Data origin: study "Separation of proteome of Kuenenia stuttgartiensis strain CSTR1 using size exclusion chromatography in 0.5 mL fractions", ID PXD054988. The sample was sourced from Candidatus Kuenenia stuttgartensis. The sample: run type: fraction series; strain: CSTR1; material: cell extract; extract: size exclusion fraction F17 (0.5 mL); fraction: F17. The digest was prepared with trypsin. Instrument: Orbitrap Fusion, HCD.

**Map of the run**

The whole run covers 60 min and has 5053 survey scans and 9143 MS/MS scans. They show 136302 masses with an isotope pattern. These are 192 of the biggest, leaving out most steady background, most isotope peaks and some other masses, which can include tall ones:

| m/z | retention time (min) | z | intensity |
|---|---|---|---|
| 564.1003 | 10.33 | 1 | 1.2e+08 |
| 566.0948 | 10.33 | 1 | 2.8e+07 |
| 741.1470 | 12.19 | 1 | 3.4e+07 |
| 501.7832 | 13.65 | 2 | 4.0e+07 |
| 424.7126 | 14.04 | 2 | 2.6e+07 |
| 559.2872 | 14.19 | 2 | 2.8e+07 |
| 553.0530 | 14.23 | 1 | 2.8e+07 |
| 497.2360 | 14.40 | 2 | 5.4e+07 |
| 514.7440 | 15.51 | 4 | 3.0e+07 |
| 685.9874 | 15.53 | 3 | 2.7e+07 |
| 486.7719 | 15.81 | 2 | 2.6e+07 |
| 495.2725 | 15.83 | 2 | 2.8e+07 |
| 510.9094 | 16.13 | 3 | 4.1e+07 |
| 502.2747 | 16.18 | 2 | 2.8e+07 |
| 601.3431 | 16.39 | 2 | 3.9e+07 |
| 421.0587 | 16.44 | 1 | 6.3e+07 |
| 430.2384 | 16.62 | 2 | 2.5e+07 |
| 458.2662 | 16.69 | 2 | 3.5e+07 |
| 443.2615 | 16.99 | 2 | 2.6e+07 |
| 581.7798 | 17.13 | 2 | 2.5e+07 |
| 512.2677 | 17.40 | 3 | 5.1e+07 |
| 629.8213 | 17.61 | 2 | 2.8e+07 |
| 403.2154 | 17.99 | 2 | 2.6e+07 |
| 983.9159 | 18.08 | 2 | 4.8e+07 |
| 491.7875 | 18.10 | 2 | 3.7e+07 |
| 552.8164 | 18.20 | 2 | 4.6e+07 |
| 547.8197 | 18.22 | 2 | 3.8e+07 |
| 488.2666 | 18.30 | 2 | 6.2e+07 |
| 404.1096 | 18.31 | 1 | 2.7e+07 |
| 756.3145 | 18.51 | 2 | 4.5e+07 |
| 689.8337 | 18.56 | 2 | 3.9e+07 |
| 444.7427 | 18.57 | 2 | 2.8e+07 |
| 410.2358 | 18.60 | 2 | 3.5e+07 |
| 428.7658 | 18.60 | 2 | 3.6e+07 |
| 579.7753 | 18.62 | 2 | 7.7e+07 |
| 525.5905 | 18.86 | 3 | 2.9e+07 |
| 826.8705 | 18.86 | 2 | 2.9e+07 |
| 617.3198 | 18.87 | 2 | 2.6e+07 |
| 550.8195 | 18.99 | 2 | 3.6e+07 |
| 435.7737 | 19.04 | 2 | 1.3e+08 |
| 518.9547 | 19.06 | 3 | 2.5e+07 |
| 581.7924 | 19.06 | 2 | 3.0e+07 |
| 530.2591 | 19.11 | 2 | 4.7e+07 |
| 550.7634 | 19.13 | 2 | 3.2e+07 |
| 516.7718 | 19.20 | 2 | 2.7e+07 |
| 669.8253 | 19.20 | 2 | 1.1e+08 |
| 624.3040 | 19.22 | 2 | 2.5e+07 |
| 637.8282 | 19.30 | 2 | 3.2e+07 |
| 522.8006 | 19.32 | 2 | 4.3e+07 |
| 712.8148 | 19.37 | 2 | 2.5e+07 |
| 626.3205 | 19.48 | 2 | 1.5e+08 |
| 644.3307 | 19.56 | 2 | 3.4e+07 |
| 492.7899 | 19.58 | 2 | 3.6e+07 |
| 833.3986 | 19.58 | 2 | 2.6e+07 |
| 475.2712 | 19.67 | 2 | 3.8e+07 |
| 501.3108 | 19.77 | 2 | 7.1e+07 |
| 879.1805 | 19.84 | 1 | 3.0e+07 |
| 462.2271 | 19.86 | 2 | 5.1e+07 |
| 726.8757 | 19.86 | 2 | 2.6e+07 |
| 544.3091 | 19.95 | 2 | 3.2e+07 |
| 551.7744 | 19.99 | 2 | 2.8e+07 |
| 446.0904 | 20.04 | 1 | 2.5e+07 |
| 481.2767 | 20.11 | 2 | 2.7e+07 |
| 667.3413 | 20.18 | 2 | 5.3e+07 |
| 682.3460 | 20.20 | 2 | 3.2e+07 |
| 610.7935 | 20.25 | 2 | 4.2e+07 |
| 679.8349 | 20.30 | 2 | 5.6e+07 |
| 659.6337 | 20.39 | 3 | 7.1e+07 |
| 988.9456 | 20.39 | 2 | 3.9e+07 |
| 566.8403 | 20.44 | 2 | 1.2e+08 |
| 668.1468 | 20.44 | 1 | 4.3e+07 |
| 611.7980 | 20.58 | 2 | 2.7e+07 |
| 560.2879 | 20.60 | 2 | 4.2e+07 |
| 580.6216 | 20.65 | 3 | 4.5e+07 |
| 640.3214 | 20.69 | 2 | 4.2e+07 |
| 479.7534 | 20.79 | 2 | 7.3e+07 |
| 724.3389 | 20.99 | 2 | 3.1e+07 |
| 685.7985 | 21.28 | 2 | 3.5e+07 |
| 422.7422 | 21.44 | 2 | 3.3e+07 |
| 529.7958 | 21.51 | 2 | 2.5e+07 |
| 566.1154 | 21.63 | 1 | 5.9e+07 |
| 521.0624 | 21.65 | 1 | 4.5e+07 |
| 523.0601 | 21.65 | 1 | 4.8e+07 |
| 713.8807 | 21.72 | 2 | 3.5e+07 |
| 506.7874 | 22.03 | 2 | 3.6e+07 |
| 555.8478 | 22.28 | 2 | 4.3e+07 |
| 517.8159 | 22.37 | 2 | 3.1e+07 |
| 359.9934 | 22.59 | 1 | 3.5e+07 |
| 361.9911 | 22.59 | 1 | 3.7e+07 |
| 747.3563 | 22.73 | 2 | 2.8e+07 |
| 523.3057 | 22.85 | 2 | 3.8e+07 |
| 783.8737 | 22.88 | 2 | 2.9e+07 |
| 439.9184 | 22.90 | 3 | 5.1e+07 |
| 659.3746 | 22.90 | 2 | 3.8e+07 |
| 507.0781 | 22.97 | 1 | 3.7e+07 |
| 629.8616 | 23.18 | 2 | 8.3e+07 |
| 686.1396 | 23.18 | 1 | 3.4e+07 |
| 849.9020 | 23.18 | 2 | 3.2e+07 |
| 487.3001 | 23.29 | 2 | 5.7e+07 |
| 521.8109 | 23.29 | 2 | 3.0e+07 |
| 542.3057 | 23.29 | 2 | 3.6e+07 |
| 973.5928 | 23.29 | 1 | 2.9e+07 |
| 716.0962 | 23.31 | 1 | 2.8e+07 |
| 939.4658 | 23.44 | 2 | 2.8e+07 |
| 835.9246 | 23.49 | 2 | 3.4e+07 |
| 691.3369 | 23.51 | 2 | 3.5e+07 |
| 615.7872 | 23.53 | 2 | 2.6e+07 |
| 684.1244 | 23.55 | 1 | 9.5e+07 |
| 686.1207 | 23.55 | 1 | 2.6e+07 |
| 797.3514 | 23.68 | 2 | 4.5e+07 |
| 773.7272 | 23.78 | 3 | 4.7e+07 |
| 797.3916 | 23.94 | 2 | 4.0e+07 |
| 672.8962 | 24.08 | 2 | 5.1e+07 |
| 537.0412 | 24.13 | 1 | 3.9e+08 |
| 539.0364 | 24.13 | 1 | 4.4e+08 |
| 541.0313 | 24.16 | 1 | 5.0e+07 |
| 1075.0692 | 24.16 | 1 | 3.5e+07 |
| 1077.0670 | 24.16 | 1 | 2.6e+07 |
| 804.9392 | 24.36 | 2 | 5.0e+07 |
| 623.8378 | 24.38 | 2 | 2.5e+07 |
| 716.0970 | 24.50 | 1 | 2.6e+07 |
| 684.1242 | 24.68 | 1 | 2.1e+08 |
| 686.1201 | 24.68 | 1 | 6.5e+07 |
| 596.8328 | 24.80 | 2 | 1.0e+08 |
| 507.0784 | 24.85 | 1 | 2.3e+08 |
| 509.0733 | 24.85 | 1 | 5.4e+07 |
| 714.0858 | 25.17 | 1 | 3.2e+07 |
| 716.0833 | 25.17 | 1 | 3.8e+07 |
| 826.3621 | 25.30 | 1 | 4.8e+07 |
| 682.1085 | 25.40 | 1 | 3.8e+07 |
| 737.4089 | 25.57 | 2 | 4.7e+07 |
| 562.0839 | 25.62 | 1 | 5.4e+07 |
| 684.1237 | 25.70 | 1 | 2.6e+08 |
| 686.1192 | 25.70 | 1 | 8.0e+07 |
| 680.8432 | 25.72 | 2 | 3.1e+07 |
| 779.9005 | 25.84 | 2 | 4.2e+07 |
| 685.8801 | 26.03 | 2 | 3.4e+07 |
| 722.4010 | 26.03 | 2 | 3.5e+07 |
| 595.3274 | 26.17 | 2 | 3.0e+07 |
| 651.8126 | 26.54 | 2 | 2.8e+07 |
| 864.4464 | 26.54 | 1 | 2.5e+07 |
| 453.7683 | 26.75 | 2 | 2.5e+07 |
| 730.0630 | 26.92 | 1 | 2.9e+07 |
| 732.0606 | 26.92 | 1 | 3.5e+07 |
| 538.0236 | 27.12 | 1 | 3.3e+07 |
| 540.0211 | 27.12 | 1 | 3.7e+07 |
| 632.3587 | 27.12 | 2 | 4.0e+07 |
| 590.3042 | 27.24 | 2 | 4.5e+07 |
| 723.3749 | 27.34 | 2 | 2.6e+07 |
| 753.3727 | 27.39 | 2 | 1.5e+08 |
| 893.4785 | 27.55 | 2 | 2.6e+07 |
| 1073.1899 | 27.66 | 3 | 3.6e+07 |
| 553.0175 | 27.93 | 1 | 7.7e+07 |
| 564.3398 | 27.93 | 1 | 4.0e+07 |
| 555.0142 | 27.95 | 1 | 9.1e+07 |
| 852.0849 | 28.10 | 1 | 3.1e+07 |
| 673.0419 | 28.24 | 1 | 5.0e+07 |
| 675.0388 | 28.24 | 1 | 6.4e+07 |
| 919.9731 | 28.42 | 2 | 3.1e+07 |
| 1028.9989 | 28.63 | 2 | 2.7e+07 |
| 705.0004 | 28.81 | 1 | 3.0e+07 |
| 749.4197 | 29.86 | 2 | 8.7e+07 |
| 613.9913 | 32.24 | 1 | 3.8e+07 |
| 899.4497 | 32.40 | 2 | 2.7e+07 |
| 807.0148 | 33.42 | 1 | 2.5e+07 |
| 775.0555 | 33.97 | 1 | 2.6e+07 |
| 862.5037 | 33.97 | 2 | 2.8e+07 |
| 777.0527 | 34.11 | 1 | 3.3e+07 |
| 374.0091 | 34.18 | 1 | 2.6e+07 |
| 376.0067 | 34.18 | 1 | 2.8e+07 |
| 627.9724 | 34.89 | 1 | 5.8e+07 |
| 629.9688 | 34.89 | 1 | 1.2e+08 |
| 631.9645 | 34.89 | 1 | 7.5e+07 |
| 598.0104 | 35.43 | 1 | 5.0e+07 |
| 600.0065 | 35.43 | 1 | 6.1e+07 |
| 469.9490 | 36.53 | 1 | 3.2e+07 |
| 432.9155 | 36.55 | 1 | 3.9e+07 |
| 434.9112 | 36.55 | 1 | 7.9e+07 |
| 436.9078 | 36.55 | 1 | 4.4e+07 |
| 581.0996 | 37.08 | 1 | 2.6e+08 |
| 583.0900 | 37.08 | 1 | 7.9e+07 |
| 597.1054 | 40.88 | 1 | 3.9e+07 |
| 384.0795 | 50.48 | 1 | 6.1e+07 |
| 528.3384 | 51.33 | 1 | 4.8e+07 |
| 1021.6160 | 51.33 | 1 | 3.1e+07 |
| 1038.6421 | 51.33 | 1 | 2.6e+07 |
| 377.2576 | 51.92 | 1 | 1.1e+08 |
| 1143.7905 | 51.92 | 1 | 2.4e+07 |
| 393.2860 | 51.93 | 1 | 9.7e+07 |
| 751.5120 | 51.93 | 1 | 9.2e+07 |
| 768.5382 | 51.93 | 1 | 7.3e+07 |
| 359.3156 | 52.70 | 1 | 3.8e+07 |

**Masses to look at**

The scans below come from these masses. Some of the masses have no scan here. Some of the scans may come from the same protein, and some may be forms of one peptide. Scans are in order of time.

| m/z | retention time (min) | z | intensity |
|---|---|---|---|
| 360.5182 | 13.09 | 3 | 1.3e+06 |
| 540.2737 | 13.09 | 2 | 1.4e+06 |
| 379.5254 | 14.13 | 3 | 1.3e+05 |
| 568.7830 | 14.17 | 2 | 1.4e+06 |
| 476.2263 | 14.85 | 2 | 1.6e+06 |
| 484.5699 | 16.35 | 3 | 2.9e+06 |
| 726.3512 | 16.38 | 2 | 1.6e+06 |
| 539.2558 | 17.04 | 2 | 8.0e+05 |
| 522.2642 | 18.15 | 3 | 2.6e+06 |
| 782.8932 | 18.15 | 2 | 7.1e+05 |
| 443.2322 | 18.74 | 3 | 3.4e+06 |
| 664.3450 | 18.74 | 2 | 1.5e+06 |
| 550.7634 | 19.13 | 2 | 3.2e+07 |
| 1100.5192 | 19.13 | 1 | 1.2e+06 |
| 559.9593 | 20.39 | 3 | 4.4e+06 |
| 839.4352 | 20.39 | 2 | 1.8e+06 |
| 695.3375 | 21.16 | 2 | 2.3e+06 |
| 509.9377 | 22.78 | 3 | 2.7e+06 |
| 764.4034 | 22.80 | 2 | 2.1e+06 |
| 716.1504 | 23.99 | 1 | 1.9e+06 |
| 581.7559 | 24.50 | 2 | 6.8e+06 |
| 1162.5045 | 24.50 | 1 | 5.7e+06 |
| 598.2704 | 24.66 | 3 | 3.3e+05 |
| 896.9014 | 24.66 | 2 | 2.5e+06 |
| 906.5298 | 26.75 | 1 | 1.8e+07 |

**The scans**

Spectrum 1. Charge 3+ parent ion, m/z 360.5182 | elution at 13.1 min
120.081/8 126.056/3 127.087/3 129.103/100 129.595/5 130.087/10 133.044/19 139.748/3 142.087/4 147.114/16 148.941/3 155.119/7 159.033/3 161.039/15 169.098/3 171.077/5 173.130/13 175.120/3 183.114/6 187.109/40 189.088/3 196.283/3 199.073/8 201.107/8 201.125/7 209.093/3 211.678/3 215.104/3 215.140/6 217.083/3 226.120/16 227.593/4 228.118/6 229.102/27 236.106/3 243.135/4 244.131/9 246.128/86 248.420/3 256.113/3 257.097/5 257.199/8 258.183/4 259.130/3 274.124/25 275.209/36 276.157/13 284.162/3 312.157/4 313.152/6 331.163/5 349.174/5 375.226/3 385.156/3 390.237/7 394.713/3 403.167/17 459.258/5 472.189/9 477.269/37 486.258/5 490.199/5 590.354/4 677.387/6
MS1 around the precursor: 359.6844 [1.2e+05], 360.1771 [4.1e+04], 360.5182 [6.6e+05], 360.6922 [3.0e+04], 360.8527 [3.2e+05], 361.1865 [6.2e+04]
Fragment ions:
| m/z | ion |
|---|---|
| 129.103 | y1-H2O |
| 129.595 | y2-NH3++ |
| 130.087 | y1-NH3 |
| 133.044 | a1 |
| 147.114 | y1 |
| 173.130 | internal SI-CO |
| 183.114 | internal SI-H2O |
| 187.109 | y3-NH3++ |
| 189.088 | internal ES-CO |
| 199.073 | internal ES-H2O |
| 201.125 | internal SI |
| 215.140 | internal IE-CO |
| 217.083 | internal ES |
| 243.135 | internal IE |
| 244.131 | internal DK |
| 246.128 | a2 |
| 256.113 | b2-H2O |
| 257.199 | y2-H2O |
| 258.183 | y2-NH3 |
| 274.124 | b2 |
| 275.209 | y2 |
| 313.152 | internal SDK-H2O |
| 331.163 | internal SDK |
| 385.156 | b3-H2O |
| 390.237 | y3 |
| 394.713 | y7-H2O++ |
| 403.167 | b3 |
| 459.258 | y4-H2O |
| 472.189 | b4-H2O |
| 477.269 | y4 |
| 490.199 | b4 |
| 590.354 | y5 |
| 677.387 | y6 |
Likeliest peptide: C(+57.02)IESISDKK
Estimated confidence: 99%
Protein: Similar to NADH oxidase (kustd1906, Q1PZY3, Kuenenia stuttgartiensis)

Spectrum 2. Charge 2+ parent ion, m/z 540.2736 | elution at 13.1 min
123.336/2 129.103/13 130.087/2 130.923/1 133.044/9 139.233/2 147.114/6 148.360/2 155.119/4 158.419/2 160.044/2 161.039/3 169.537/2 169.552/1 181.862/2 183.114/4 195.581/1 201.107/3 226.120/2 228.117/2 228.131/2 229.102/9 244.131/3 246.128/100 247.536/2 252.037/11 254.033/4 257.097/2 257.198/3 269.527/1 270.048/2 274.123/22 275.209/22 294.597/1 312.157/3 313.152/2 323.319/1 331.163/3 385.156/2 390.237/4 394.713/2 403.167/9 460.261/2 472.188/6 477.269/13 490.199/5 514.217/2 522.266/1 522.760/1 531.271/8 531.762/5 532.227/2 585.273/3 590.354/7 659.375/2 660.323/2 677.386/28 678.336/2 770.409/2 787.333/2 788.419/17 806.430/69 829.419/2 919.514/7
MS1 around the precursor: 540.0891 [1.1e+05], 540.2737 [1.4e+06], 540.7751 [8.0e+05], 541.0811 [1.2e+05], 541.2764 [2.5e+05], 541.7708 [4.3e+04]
Same neutral mass as scan 1, at another charge and at about the same time. The peaks in common include scan 1's b3, b4, y1, y2, y3, y4, y5 and y6.
Fragment ions:
| m/z | ion |
|---|---|
| 129.103 | y1-H2O |
| 130.087 | y1-NH3 |
| 133.044 | a1 |
| 147.114 | y1 |
| 244.131 | internal DK |
| 246.128 | a2 |
| 257.198 | y2-H2O |
| 274.123 | b2 |
| 275.209 | y2 |
| 313.152 | internal SDK-H2O |
| 331.163 | internal SDK |
| 385.156 | b3-H2O |
| 390.237 | y3 |
| 394.713 | y7-H2O++ |
| 403.167 | b3 |
| 460.261 | y8++ |
| 472.188 | b4-H2O |
| 477.269 | y4 |
| 490.199 | b4 |
| 531.271 | prec-H2O++ |
| 531.762 | prec-NH3++ |
| 585.273 | b5-H2O |
| 590.354 | y5 |
| 659.375 | y6-H2O |
| 677.386 | y6 |
| 787.333 | b7-H2O |
| 788.419 | y7-H2O |
| 806.430 | y7 |
| 919.514 | y8 |
Likeliest peptide: C(+57.02)IESISDKK
Estimated confidence: 99%
Protein: Similar to NADH oxidase (kustd1906, Q1PZY3, Kuenenia stuttgartiensis)

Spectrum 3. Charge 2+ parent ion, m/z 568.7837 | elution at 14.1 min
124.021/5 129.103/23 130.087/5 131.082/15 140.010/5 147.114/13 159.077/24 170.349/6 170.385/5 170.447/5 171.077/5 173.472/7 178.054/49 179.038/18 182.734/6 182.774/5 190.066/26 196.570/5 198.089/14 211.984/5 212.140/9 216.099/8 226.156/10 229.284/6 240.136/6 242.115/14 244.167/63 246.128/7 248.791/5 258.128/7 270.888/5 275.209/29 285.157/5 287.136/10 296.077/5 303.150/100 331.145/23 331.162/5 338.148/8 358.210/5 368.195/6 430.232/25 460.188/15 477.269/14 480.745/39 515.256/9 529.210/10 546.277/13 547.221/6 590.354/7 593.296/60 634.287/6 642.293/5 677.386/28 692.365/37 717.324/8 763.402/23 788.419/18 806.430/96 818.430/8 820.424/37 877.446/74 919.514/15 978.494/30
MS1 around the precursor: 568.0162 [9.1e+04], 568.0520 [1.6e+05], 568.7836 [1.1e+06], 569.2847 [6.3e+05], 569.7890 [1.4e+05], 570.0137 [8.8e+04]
Relative to scan 1, the neutral mass is about 57.02 Da heavier. The peaks in common include that scan's y1, y2, y4, y5 and y6. Shifted by that mass: that scan's b2 to 331.145, b3 to 460.188, b4 to 547.221.
Fragment ions:
| m/z | ion |
|---|---|
| 129.103 | y1-H2O |
| 130.087 | y1-NH3 |
| 147.114 | y1 |
| 190.066 | a1 |
| 275.209 | y2 |
| 303.150 | a2 |
| 331.145 | b2 |
| 331.162 | internal SDK |
| 460.188 | b3 |
| 477.269 | y4 |
| 529.210 | b4-H2O |
| 547.221 | b4 |
| 590.354 | y5 |
| 642.293 | b5-H2O |
| 677.386 | y6 |
| 788.419 | y7-H2O |
| 806.430 | y7 |
| 919.514 | y8 |
Likeliest peptide: (+57.02)-C(+57.02)IESISDKK
Estimated confidence: 90%
Protein: Similar to NADH oxidase (kustd1906, Q1PZY3, Kuenenia stuttgartiensis)

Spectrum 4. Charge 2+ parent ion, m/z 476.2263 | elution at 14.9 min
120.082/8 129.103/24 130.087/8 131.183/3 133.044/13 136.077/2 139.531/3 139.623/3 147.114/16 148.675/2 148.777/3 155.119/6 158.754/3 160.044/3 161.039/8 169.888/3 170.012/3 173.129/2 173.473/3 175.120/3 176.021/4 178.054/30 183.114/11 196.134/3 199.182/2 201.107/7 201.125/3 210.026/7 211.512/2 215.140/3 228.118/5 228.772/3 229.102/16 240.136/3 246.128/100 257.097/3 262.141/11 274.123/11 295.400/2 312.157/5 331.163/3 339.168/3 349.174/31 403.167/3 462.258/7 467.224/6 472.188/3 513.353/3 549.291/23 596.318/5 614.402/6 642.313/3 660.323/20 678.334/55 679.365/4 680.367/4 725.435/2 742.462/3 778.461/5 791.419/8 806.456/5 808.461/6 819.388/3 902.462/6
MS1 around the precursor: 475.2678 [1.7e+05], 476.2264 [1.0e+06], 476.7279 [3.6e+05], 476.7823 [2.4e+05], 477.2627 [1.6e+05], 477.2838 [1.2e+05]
Against scan 2, this peptide measures about 128.09 Da lighter. The peaks in common include that scan's b2, b3 and y1. Shifted by that mass: scan 2's y3 to 262.141 (y2 here), y4 to 349.174 (y3 here), y5 to 462.258 (y4 here), y6 to 549.291 (y5 here), y7 to 678.334 (y6 here).
Fragment ions:
| m/z | ion |
|---|---|
| 129.103 | y1-H2O |
| 130.087 | y1-NH3 |
| 133.044 | a1 |
| 147.114 | y1 |
| 173.129 | internal SI-CO |
| 183.114 | internal SI-H2O |
| 201.125 | internal SI |
| 246.128 | a2 |
| 262.141 | y2 |
| 274.123 | b2 |
| 331.163 | y3-H2O |
| 349.174 | y3 |
| 403.167 | b3 |
| 462.258 | y4 |
| 467.224 | prec-H2O++ |
| 472.188 | b4-H2O |
| 549.291 | y5 |
| 660.323 | y6-H2O |
| 678.334 | y6 |
| 791.419 | y7 |
Likeliest peptide: C(+57.02)IESISDK
Estimated confidence: 99%
Protein: Similar to NADH oxidase (kustd1906, Q1PZY3, Kuenenia stuttgartiensis)

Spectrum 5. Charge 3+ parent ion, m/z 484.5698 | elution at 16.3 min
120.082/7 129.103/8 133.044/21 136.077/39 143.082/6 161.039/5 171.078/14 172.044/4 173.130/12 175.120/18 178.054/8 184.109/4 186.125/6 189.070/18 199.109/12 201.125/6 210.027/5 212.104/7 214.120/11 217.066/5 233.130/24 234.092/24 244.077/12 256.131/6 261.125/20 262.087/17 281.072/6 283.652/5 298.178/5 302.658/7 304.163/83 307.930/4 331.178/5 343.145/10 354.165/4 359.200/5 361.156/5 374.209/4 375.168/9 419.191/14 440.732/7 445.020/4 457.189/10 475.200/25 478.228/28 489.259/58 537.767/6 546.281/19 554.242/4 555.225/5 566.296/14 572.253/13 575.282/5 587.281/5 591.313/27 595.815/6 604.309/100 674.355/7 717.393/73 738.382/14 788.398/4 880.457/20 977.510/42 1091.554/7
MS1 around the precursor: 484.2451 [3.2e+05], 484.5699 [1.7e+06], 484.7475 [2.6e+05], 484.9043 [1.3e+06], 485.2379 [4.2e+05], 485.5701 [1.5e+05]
Fragment ions:
| m/z | ion |
|---|---|
| 133.044 | a1 |
| 136.077 | imm. Y |
| 173.130 | internal TV-CO |
| 175.120 | y1 |
| 184.109 | internal NP-CO |
| 186.125 | internal GK |
| 201.125 | internal TV |
| 212.104 | internal NP |
| 214.120 | internal VN |
| 233.130 | internal PY-CO |
| 234.092 | a2 |
| 244.077 | b2-H2O |
| 261.125 | internal PY |
| 262.087 | b2 |
| 302.658 | y5++ |
| 304.163 | y2 |
| 343.145 | b3-H2O |
| 359.200 | y6++ |
| 361.156 | b3 |
| 374.209 | internal PYI |
| 375.168 | internal NPY |
| 419.191 | y3 |
| 440.732 | y7++ |
| 457.189 | b4-H2O |
| 475.200 | b4 |
| 489.259 | y8++ |
| 537.767 | y9-NH3++ |
| 546.281 | y9++ |
| 554.242 | b5-H2O |
| 555.225 | b5-NH3 |
| 572.253 | b5 |
| 587.281 | y5-NH3 |
| 595.815 | y10++ |
| 604.309 | y5 |
| 674.355 | internal PYIGKD |
| 717.393 | y6 |
| 880.457 | y7 |
| 977.510 | y8 |
| 1091.554 | y9 |
Likeliest peptide: C(+57.02)TVNPYIGKDER
Estimated confidence: 99%
Protein: Similar to NADH oxidase (kustd1906, Q1PZY3, Kuenenia stuttgartiensis)

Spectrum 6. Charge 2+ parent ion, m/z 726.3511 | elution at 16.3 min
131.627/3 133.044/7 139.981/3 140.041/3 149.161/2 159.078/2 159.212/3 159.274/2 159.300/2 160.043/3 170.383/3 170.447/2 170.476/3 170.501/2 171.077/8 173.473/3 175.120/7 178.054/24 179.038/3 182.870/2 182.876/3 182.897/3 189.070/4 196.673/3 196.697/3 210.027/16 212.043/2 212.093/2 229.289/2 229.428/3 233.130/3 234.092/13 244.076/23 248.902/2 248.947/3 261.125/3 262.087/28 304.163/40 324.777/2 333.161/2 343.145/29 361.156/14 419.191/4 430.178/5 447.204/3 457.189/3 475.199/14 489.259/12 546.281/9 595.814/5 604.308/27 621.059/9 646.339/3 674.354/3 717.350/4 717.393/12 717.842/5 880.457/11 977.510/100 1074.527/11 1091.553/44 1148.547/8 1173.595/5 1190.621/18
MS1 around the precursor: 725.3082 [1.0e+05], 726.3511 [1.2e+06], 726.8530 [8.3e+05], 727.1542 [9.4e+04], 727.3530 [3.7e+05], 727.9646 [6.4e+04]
The same neutral mass as scan 5, at another charge and at about the same time. Shared peaks include that scan's y5, y6, y7, y8, y8++, y9, y9++ and y10++.
Fragment ions:
| m/z | ion |
|---|---|
| 133.044 | a1 |
| 175.120 | y1 |
| 233.130 | internal PY-CO |
| 234.092 | a2 |
| 244.076 | b2-H2O |
| 261.125 | internal PY |
| 262.087 | b2 |
| 304.163 | y2 |
| 333.161 | a3 |
| 343.145 | b3-H2O |
| 361.156 | b3 |
| 419.191 | y3 |
| 447.204 | a4 |
| 457.189 | b4-H2O |
| 475.199 | b4 |
| 489.259 | y8++ |
| 546.281 | y9++ |
| 595.814 | y10++ |
| 604.308 | y5 |
| 646.339 | y11++ |
| 674.354 | internal PYIGKD |
| 717.350 | prec-H2O++ |
| 717.393 | y6 |
| 717.842 | prec-NH3++ |
| 880.457 | y7 |
| 977.510 | y8 |
| 1074.527 | y9-NH3 |
| 1091.553 | y9 |
| 1148.547 | b10 |
| 1173.595 | y10-NH3 |
| 1190.621 | y10 |
Likeliest peptide: C(+57.02)TVNPYIGKDER
Estimated confidence: 99%
Protein: Similar to NADH oxidase (kustd1906, Q1PZY3, Kuenenia stuttgartiensis)

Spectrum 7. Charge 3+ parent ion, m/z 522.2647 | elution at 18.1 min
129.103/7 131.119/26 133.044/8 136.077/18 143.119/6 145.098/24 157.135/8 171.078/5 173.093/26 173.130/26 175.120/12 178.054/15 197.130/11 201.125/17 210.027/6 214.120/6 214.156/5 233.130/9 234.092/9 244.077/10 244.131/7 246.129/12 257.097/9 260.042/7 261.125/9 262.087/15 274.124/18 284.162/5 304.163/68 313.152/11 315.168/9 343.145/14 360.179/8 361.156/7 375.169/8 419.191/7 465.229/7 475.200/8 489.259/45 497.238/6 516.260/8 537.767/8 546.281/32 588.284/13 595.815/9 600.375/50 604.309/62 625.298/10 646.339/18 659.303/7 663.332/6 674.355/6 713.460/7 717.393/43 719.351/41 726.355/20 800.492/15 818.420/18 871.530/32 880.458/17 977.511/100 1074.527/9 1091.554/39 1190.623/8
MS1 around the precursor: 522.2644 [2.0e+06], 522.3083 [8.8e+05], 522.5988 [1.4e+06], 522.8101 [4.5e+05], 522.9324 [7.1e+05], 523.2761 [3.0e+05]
Relative to scan 6, the neutral mass is about 113.08 Da heavier. Shared peaks include that scan's y7, y8, y8++, y9, y9++, y10, y10++ and y11++. Moved by the same mass: scan 6's b2 to 375.169 (b3 here), b4 to 588.284 (b5 here).
Fragment ions:
| m/z | ion |
|---|---|
| 133.044 | imm. C(cam) |
| 136.077 | imm. Y |
| 173.130 | internal TV-CO |
| 175.120 | y1 |
| 201.125 | internal TV |
| 214.120 | internal VN |
| 233.130 | internal PY-CO |
| 234.092 | internal C(+57.02)T-CO |
| 244.077 | internal C(+57.02)T-H2O |
| 244.131 | internal KD |
| 246.129 | a2 |
| 261.125 | internal PY |
| 262.087 | internal C(+57.02)T |
| 274.124 | b2 |
| 304.163 | y2 |
| 315.168 | internal TVN |
| 343.145 | internal C(+57.02)TV-H2O |
| 361.156 | internal C(+57.02)TV |
| 375.169 | b3 |
| 419.191 | y3 |
| 475.200 | internal C(+57.02)TVN |
| 489.259 | y8++ |
| 516.260 | prec-H2O+++ |
| 537.767 | y9-NH3++ |
| 546.281 | y9++ |
| 588.284 | b5 |
| 595.815 | y10++ |
| 604.309 | y5 |
| 646.339 | y11++ |
| 674.355 | internal PYIGKD |
| 717.393 | y6 |
| 726.355 | y12++ |
| 880.458 | y7 |
| 977.511 | y8 |
| 1074.527 | y9-NH3 |
| 1091.554 | y9 |
| 1190.623 | y10 |
Likeliest peptide: IC(+57.02)TVNPYIGKDER
Estimated confidence: 99%
Protein: Similar to NADH oxidase (kustd1906, Q1PZY3, Kuenenia stuttgartiensis)

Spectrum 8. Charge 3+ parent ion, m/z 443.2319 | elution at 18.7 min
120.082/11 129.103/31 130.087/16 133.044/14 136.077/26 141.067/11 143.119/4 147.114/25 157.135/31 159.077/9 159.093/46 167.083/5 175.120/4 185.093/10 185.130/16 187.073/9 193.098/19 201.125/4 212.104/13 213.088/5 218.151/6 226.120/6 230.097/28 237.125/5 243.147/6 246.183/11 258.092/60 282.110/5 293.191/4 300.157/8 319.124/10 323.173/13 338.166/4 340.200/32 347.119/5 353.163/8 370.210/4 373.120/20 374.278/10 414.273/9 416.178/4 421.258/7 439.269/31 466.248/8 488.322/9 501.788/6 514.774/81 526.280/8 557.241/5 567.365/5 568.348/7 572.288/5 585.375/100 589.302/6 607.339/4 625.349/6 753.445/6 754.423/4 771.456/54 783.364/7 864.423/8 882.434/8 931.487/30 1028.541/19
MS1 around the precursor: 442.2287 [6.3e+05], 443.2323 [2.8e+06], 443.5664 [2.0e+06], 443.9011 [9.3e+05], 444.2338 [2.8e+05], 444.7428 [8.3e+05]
Fragment ions:
| m/z | ion |
|---|---|
| 129.103 | y1-H2O |
| 130.087 | y1-NH3 |
| 133.044 | imm. C(cam) |
| 147.114 | y1 |
| 157.135 | a2 |
| 159.077 | internal AD-CO |
| 159.093 | imm. W |
| 185.093 | internal DP-CO |
| 185.130 | b2 |
| 187.073 | internal AD |
| 212.104 | internal PN |
| 213.088 | internal DP |
| 230.097 | internal PC(+57.02)-CO |
| 243.147 | internal NK |
| 246.183 | y2 |
| 258.092 | internal PC(+57.02) |
| 293.191 | y5++ |
| 300.157 | b3 |
| 319.124 | internal C(+57.02)W-CO |
| 340.200 | internal PNK |
| 347.119 | internal C(+57.02)W |
| 373.120 | internal DPC(+57.02) |
| 374.278 | y3 |
| 439.269 | internal PNKV |
| 466.248 | y7++ |
| 488.322 | y4 |
| 514.774 | y8++ |
| 526.280 | internal WPNK |
| 557.241 | b5 |
| 568.348 | y5-NH3 |
| 572.288 | y9++ |
| 585.375 | y5 |
| 754.423 | y6-NH3 |
| 771.456 | y6 |
| 783.364 | internal PC(+57.02)WPNK |
| 931.487 | y7 |
| 1028.541 | y8 |
Likeliest peptide: IADPC(+57.02)WPNKVK
Estimated confidence: 99%
Protein: Similar to NADH oxidase (kustd1906, Q1PZY3, Kuenenia stuttgartiensis)

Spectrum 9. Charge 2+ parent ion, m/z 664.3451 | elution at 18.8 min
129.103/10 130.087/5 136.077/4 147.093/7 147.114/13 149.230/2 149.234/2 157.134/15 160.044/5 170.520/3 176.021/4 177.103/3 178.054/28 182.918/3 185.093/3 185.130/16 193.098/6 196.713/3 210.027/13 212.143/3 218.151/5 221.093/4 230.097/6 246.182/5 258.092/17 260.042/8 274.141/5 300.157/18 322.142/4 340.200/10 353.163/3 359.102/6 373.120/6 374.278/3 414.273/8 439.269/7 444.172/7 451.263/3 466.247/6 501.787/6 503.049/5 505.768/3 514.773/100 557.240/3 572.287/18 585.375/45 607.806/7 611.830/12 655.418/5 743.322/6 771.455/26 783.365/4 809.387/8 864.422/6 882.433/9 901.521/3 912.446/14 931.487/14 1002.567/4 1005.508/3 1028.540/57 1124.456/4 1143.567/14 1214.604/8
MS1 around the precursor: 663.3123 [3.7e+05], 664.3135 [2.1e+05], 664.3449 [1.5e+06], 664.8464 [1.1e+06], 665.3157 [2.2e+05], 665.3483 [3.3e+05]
The same neutral mass as scan 8, at another charge and at about the same time. Shared peaks include scan 8's y3, y5, y6, y7, y7++, y8, y8++ and y9++.
Fragment ions:
| m/z | ion |
|---|---|
| 129.103 | y1-H2O |
| 130.087 | y1-NH3 |
| 147.114 | y1 |
| 157.134 | a2 |
| 185.130 | b2 |
| 230.097 | internal PC(+57.02)-CO |
| 246.182 | y2 |
| 258.092 | internal PC(+57.02) |
| 300.157 | b3 |
| 340.200 | internal PNK |
| 373.120 | internal DPC(+57.02) |
| 374.278 | y3 |
| 439.269 | internal PNKV |
| 444.172 | internal PC(+57.02)W |
| 466.247 | y7++ |
| 514.773 | y8++ |
| 557.240 | b5 |
| 572.287 | y9++ |
| 585.375 | y5 |
| 607.806 | y10++ |
| 743.322 | b6 |
| 771.455 | y6 |
| 783.365 | internal PC(+57.02)WPNK |
| 931.487 | y7 |
| 1028.540 | y8 |
| 1143.567 | y9 |
| 1214.604 | y10 |
Likeliest peptide: IADPC(+57.02)WPNKVK
Estimated confidence: 99%
Protein: Similar to NADH oxidase (kustd1906, Q1PZY3, Kuenenia stuttgartiensis)

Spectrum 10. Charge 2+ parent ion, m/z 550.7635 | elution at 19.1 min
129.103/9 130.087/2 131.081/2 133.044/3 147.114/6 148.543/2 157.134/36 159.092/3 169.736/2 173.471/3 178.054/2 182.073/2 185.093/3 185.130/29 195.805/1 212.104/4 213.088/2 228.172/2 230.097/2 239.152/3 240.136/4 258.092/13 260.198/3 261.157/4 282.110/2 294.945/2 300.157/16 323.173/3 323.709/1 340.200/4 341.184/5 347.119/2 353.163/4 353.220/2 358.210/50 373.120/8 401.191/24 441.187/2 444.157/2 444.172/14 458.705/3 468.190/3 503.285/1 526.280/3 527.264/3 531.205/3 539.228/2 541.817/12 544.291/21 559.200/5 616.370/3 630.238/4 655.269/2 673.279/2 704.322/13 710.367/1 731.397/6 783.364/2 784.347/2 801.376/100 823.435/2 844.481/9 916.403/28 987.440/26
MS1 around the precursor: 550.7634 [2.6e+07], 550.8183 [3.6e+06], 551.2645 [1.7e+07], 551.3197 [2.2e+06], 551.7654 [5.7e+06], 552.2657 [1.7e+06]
Relative to scan 8, the neutral mass is about 227.16 Da lighter. Recurring here: scan 8's b2, b3 and y1. Moved by the same mass: scan 8's y4 to 261.157 (y2 here), y5 to 358.210 (y3 here), y6 to 544.291 (y4 here), y7 to 704.322 (y5 here), y8 to 801.376 (y6 here).
Fragment ions:
| m/z | ion |
|---|---|
| 129.103 | y1-H2O |
| 130.087 | y1-NH3 |
| 133.044 | imm. C(cam) |
| 147.114 | y1 |
| 157.134 | a2 |
| 159.092 | imm. W |
| 185.093 | internal DP-CO |
| 185.130 | b2 |
| 212.104 | internal PN |
| 213.088 | internal DP |
| 230.097 | internal PC(+57.02)-CO |
| 258.092 | internal PC(+57.02) |
| 261.157 | y2 |
| 300.157 | b3 |
| 340.200 | y3-H2O |
| 341.184 | y3-NH3 |
| 347.119 | internal C(+57.02)W |
| 358.210 | y3 |
| 373.120 | internal DPC(+57.02) |
| 401.191 | y6++ |
| 444.157 | internal ADPC(+57.02) |
| 444.172 | internal PC(+57.02)W |
| 458.705 | y7++ |
| 526.280 | y4-H2O |
| 527.264 | y4-NH3 |
| 539.228 | b5-H2O |
| 544.291 | y4 |
| 559.200 | internal DPC(+57.02)W |
| 655.269 | internal PC(+57.02)WPN |
| 704.322 | y5 |
| 784.347 | y6-NH3 |
| 801.376 | y6 |
| 916.403 | y7 |
| 987.440 | y8 |
Likeliest peptide: IADPC(+57.02)WPNK
Estimated confidence: 99%
Protein: Similar to NADH oxidase (kustd1906, Q1PZY3, Kuenenia stuttgartiensis)

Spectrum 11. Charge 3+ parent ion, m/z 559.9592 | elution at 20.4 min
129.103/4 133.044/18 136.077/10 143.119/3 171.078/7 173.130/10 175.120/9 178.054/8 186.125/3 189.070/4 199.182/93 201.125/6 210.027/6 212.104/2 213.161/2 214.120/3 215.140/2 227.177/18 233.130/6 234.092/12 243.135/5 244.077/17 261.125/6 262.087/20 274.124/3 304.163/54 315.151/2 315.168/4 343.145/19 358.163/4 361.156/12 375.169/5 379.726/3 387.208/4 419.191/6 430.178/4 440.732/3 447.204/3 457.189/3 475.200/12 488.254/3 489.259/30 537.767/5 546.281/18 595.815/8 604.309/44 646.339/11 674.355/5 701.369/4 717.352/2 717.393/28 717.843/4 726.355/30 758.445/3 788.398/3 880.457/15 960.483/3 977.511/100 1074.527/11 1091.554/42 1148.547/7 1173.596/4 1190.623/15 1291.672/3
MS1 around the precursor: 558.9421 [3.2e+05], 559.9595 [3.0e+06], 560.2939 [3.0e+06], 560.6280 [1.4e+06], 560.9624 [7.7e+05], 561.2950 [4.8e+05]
Compared with scan 7, this peptide measures about 113.08 Da heavier. Recurring here: that scan's y8, y8++, y9, y9++, y10, y10++, y11++ and y12++. Moved by the same mass: scan 7's b2 to 387.208 (b3 here), b3 to 488.254 (b4 here), b5 to 701.369 (b6 here).
Fragment ions:
| m/z | ion |
|---|---|
| 133.044 | imm. C(cam) |
| 136.077 | imm. Y |
| 173.130 | internal TV-CO |
| 175.120 | y1 |
| 186.125 | internal GK |
| 199.182 | a2 |
| 201.125 | internal TV |
| 212.104 | internal NP |
| 214.120 | internal VN |
| 227.177 | b2 |
| 233.130 | internal PY-CO |
| 234.092 | internal C(+57.02)T-CO |
| 244.077 | internal C(+57.02)T-H2O |
| 261.125 | internal PY |
| 262.087 | internal C(+57.02)T |
| 274.124 | internal IC(+57.02) |
| 304.163 | y2 |
| 315.168 | internal TVN |
| 343.145 | internal C(+57.02)TV-H2O |
| 361.156 | internal C(+57.02)TV |
| 375.169 | internal IC(+57.02)T |
| 387.208 | b3 |
| 419.191 | y3 |
| 440.732 | y7++ |
| 475.200 | internal C(+57.02)TVN |
| 488.254 | b4 |
| 489.259 | y8++ |
| 537.767 | y9-NH3++ |
| 546.281 | y9++ |
| 595.815 | y10++ |
| 604.309 | y5 |
| 646.339 | y11++ |
| 674.355 | internal PYIGKD |
| 701.369 | b6 |
| 717.352 | y12-H2O++ |
| 717.393 | y6 |
| 717.843 | y12-NH3++ |
| 726.355 | y12++ |
| 880.457 | y7 |
| 960.483 | y8-NH3 |
| 977.511 | y8 |
| 1074.527 | y9-NH3 |
| 1091.554 | y9 |
| 1173.596 | y10-NH3 |
| 1190.623 | y10 |
| 1291.672 | y11 |
Likeliest peptide: LIC(+57.02)TVNPYIGKDER
Estimated confidence: 99%
Protein: Similar to NADH oxidase (kustd1906, Q1PZY3, Kuenenia stuttgartiensis)

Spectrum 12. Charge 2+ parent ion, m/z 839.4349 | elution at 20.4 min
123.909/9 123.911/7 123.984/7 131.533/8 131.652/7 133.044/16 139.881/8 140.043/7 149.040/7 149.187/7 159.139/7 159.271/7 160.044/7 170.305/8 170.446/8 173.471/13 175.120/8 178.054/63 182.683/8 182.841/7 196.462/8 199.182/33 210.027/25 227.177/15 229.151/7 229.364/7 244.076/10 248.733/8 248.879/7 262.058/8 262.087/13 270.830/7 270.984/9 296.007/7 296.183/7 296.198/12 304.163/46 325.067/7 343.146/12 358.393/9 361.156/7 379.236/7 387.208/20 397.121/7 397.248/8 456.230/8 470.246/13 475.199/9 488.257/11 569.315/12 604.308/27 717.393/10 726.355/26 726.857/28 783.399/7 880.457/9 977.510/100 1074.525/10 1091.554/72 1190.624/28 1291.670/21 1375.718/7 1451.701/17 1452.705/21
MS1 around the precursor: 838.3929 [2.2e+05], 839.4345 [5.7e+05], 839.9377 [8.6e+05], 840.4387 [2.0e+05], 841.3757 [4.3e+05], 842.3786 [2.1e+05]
The same neutral mass as scan 11, in a different charge state and at about the same time. Shared peaks include scan 11's y5, y6, y7, y8, y9, y10, y11 and y12++.
Fragment ions:
| m/z | ion |
|---|---|
| 133.044 | imm. C(cam) |
| 175.120 | y1 |
| 199.182 | a2 |
| 227.177 | b2 |
| 244.076 | internal C(+57.02)T-H2O |
| 262.087 | internal C(+57.02)T |
| 304.163 | y2 |
| 343.146 | internal C(+57.02)TV-H2O |
| 361.156 | internal C(+57.02)TV |
| 387.208 | b3 |
| 470.246 | b4-H2O |
| 475.199 | internal C(+57.02)TVN |
| 488.257 | b4 |
| 569.315 | b5-H2O |
| 604.308 | y5 |
| 717.393 | y6 |
| 726.355 | y12++ |
| 726.857 | y12++ isotope |
| 880.457 | y7 |
| 977.510 | y8 |
| 1074.525 | y9-NH3 |
| 1091.554 | y9 |
| 1190.624 | y10 |
| 1291.670 | y11 |
| 1451.701 | y12 |
| 1452.705 | y12 isotope |
Likeliest peptide: LIC(+57.02)TVNPYIGKDER
Estimated confidence: 99%
Protein: Similar to NADH oxidase (kustd1906, Q1PZY3, Kuenenia stuttgartiensis)

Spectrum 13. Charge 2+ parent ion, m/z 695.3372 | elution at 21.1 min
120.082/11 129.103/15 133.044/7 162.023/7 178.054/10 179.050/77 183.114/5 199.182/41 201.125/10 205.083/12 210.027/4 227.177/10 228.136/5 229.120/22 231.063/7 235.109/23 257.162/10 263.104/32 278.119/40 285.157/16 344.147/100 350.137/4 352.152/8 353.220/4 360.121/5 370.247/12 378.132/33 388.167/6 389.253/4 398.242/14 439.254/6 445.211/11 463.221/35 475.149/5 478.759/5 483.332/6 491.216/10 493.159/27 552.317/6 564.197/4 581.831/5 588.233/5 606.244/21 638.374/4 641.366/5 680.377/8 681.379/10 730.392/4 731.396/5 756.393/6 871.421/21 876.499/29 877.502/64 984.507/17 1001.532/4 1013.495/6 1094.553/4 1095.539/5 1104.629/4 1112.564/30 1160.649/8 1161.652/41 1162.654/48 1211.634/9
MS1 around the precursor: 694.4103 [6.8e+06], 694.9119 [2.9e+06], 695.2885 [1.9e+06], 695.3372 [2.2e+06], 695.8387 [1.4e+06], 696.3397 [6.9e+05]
Fragment ions:
| m/z | ion |
|---|---|
| 133.044 | imm. C(cam) |
| 179.050 | y1 |
| 278.119 | y2 |
| 285.157 | internal GNL |
| 344.147 | internal LDD |
| 388.167 | y3-H2O |
| 641.366 | b6 |
| 756.393 | b7 |
| 871.421 | b8 |
| 984.507 | b9 |
| 1094.553 | b10-H2O |
| 1095.539 | b10-NH3 |
| 1112.564 | b10 |
| 1211.634 | b11 |
Likeliest peptide: VKEGNLDDIQVC(+57.02)
Estimated confidence: 98%
Protein: Similar to NADH oxidase (kustd1906, Q1PZY3, Kuenenia stuttgartiensis)

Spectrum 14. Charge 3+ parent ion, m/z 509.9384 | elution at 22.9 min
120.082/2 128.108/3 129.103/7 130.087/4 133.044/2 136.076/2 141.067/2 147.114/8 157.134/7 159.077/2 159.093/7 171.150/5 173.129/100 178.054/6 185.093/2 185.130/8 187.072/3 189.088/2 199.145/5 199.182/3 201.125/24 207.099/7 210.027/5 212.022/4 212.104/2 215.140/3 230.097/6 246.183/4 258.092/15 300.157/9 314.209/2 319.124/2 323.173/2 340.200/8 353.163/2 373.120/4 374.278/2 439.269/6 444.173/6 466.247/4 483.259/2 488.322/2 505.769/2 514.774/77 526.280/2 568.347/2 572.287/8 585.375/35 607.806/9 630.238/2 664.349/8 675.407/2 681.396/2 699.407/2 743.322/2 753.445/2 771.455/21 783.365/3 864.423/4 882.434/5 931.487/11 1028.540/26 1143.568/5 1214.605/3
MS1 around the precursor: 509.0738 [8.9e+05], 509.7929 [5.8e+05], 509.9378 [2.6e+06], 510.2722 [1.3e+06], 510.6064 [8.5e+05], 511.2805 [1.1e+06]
Against scan 9, this peptide measures about 200.12 Da heavier. Shared peaks include that scan's y7, y7++, y8, y8++, y9, y9++, y10 and y10++.
Fragment ions:
| m/z | ion |
|---|---|
| 129.103 | y1-H2O |
| 130.087 | y1-NH3 |
| 133.044 | imm. C(cam) |
| 147.114 | y1 |
| 157.134 | internal IA-CO |
| 159.077 | internal AD-CO |
| 159.093 | imm. W |
| 173.129 | a2 |
| 185.130 | internal IA |
| 187.072 | internal AD |
| 201.125 | b2 |
| 212.104 | internal PN |
| 230.097 | internal PC(+57.02)-CO |
| 246.183 | y2 |
| 258.092 | internal PC(+57.02) |
| 300.157 | internal IAD |
| 314.209 | b3 |
| 340.200 | internal PNK |
| 373.120 | internal DPC(+57.02) |
| 374.278 | y3 |
| 439.269 | internal PNKV |
| 444.173 | internal PC(+57.02)W |
| 466.247 | y7++ |
| 488.322 | y4 |
| 514.774 | y8++ |
| 526.280 | internal WPNK |
| 568.347 | y5-NH3 |
| 572.287 | y9++ |
| 585.375 | y5 |
| 607.806 | y10++ |
| 664.349 | y11++ |
| 771.455 | y6 |
| 783.365 | internal PC(+57.02)WPNK |
| 931.487 | y7 |
| 1028.540 | y8 |
| 1143.568 | y9 |
| 1214.605 | y10 |
Likeliest peptide: SLIADPC(+57.02)WPNKVK
Estimated confidence: 99%
Protein: Similar to NADH oxidase (kustd1906, Q1PZY3, Kuenenia stuttgartiensis)

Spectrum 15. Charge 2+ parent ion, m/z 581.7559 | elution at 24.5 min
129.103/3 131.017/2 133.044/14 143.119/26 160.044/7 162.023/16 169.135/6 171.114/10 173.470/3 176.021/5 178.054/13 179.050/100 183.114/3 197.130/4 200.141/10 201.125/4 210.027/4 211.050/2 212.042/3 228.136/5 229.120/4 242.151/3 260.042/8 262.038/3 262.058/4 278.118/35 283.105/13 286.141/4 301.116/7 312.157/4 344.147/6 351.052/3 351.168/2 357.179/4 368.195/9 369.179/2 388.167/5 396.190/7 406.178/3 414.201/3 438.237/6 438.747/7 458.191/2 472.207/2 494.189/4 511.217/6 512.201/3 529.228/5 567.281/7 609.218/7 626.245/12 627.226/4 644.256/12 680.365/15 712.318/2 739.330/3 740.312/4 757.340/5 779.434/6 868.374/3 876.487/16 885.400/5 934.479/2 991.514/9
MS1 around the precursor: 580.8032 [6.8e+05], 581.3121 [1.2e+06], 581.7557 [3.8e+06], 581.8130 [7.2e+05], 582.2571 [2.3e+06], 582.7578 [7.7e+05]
Relative to scan 13, the neutral mass is about 227.16 Da lighter. The peaks in common include scan 13's y1 and y2. Shifted by that mass: scan 13's b6 to 414.201 (b4 here), b7 to 529.228 (b5 here), b8 to 644.256 (b6 here), b9 to 757.340 (b7 here), b10 to 885.400 (b8 here).
Fragment ions:
| m/z | ion |
|---|---|
| 133.044 | imm. C(cam) |
| 179.050 | y1 |
| 200.141 | internal NL-CO |
| 201.125 | internal LD-CO |
| 228.136 | internal NL |
| 229.120 | internal LD |
| 242.151 | internal IQ |
| 278.118 | y2 |
| 283.105 | b3-H2O |
| 301.116 | b3 |
| 344.147 | internal LDD |
| 357.179 | internal DIQ |
| 388.167 | y3-H2O |
| 396.190 | b4-H2O |
| 406.178 | y3 |
| 414.201 | b4 |
| 458.191 | internal NLDD |
| 472.207 | internal DDIQ |
| 511.217 | b5-H2O |
| 512.201 | b5-NH3 |
| 529.228 | b5 |
| 626.245 | b6-H2O |
| 627.226 | b6-NH3 |
| 644.256 | b6 |
| 739.330 | b7-H2O |
| 740.312 | b7-NH3 |
| 757.340 | b7 |
| 868.374 | b8-NH3 |
| 885.400 | b8 |
Likeliest peptide: EGNLDDIQVC(+57.02)
Estimated confidence: 99%
Protein: Similar to NADH oxidase (kustd1906, Q1PZY3, Kuenenia stuttgartiensis)

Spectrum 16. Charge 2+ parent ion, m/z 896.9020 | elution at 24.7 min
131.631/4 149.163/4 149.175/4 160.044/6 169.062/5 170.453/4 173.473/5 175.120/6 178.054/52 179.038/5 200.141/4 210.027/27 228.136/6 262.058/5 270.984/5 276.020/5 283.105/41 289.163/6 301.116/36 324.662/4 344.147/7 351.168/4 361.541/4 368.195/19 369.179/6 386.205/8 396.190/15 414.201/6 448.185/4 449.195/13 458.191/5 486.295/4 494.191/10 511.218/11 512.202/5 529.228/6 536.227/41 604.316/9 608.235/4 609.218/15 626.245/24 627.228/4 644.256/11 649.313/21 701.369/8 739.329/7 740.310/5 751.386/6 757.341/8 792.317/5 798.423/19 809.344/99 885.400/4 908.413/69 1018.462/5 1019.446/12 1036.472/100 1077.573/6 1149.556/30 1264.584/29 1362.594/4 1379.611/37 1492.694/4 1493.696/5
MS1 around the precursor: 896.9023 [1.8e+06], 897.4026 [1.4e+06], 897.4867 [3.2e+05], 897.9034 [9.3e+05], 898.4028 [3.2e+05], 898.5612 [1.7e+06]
Compared with scan 15, the neutral mass is about 630.29 Da heavier. Shared peaks include that scan's b3, b4, b5, b6, b7 and b8. Moved by the same mass: scan 15's y1 to 809.344 (y6 here), y2 to 908.413 (y7 here), y3 to 1036.472 (y8 here).
Fragment ions:
| m/z | ion |
|---|---|
| 169.062 | b2-H2O |
| 175.120 | y1 |
| 200.141 | internal NL-CO |
| 228.136 | internal NL |
| 283.105 | b3-H2O |
| 289.163 | y2 |
| 301.116 | b3 |
| 344.147 | internal LDD |
| 386.205 | a4 |
| 396.190 | b4-H2O |
| 414.201 | b4 |
| 449.195 | y3 |
| 458.191 | internal NLDD |
| 511.218 | b5-H2O |
| 512.202 | b5-NH3 |
| 529.228 | b5 |
| 536.227 | y4 |
| 626.245 | b6-H2O |
| 627.228 | b6-NH3 |
| 644.256 | b6 |
| 649.313 | y5 |
| 739.329 | b7-H2O |
| 740.310 | b7-NH3 |
| 757.341 | b7 |
| 792.317 | y6-NH3 |
| 809.344 | y6 |
| 885.400 | b8 |
| 908.413 | y7 |
| 1018.462 | y8-H2O |
| 1019.446 | y8-NH3 |
| 1036.472 | y8 |
| 1149.556 | y9 |
| 1264.584 | y10 |
| 1362.594 | y11-NH3 |
| 1379.611 | y11 |
| 1492.694 | y12 |
| 1493.696 | y12 isotope |
Likeliest peptide: EGNLDDIQVC(+57.02)LSC(+57.02)NR
Estimated confidence: 99%
Protein: Similar to NADH oxidase (kustd1906, Q1PZY3, Kuenenia stuttgartiensis)

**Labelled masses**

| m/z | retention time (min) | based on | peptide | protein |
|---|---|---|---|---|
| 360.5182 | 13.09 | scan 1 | C(+57.02)IESISDKK | Similar to NADH oxidase (Q1PZY3) |
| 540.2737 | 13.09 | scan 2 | C(+57.02)IESISDKK | Similar to NADH oxidase (Q1PZY3) |
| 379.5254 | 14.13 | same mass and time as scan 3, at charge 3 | (+57.02)-C(+57.02)IESISDKK | Similar to NADH oxidase (Q1PZY3) |
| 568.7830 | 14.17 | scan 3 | (+57.02)-C(+57.02)IESISDKK | Similar to NADH oxidase (Q1PZY3) |
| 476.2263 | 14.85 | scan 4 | C(+57.02)IESISDK | Similar to NADH oxidase (Q1PZY3) |
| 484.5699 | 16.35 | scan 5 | C(+57.02)TVNPYIGKDER | Similar to NADH oxidase (Q1PZY3) |
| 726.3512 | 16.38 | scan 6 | C(+57.02)TVNPYIGKDER | Similar to NADH oxidase (Q1PZY3) |
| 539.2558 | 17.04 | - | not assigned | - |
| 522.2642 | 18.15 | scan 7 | IC(+57.02)TVNPYIGKDER | Similar to NADH oxidase (Q1PZY3) |
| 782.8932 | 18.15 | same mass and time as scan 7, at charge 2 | IC(+57.02)TVNPYIGKDER | Similar to NADH oxidase (Q1PZY3) |
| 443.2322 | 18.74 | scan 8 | IADPC(+57.02)WPNKVK | Similar to NADH oxidase (Q1PZY3) |
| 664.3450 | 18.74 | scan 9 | IADPC(+57.02)WPNKVK | Similar to NADH oxidase (Q1PZY3) |
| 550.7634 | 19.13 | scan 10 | IADPC(+57.02)WPNK | Similar to NADH oxidase (Q1PZY3) |
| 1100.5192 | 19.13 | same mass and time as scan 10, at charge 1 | IADPC(+57.02)WPNK | Similar to NADH oxidase (Q1PZY3) |
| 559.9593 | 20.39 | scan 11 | LIC(+57.02)TVNPYIGKDER | Similar to NADH oxidase (Q1PZY3) |
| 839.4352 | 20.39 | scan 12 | LIC(+57.02)TVNPYIGKDER | Similar to NADH oxidase (Q1PZY3) |
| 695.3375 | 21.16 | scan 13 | VKEGNLDDIQVC(+57.02) | Similar to NADH oxidase (Q1PZY3) |
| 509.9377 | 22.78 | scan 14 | SLIADPC(+57.02)WPNKVK | Similar to NADH oxidase (Q1PZY3) |
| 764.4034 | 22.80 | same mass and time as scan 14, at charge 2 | SLIADPC(+57.02)WPNKVK | Similar to NADH oxidase (Q1PZY3) |
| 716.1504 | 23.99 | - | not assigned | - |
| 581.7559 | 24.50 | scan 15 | EGNLDDIQVC(+57.02) | Similar to NADH oxidase (Q1PZY3) |
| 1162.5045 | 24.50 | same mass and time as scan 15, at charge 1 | EGNLDDIQVC(+57.02) | Similar to NADH oxidase (Q1PZY3) |
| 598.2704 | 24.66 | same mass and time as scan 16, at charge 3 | EGNLDDIQVC(+57.02)LSC(+57.02)NR | Similar to NADH oxidase (Q1PZY3) |
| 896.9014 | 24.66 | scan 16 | EGNLDDIQVC(+57.02)LSC(+57.02)NR | Similar to NADH oxidase (Q1PZY3) |
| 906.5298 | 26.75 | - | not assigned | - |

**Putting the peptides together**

- Scans 1, 2, 3, 4, 5, 6, 7, 8, 9, 10, 11, 12, 13, 14, 15 and 16: 11 peptides of Similar to NADH oxidase (kustd1906, Q1PZY3, Kuenenia stuttgartiensis). These scans cover residues 338-388 of its 659 residues.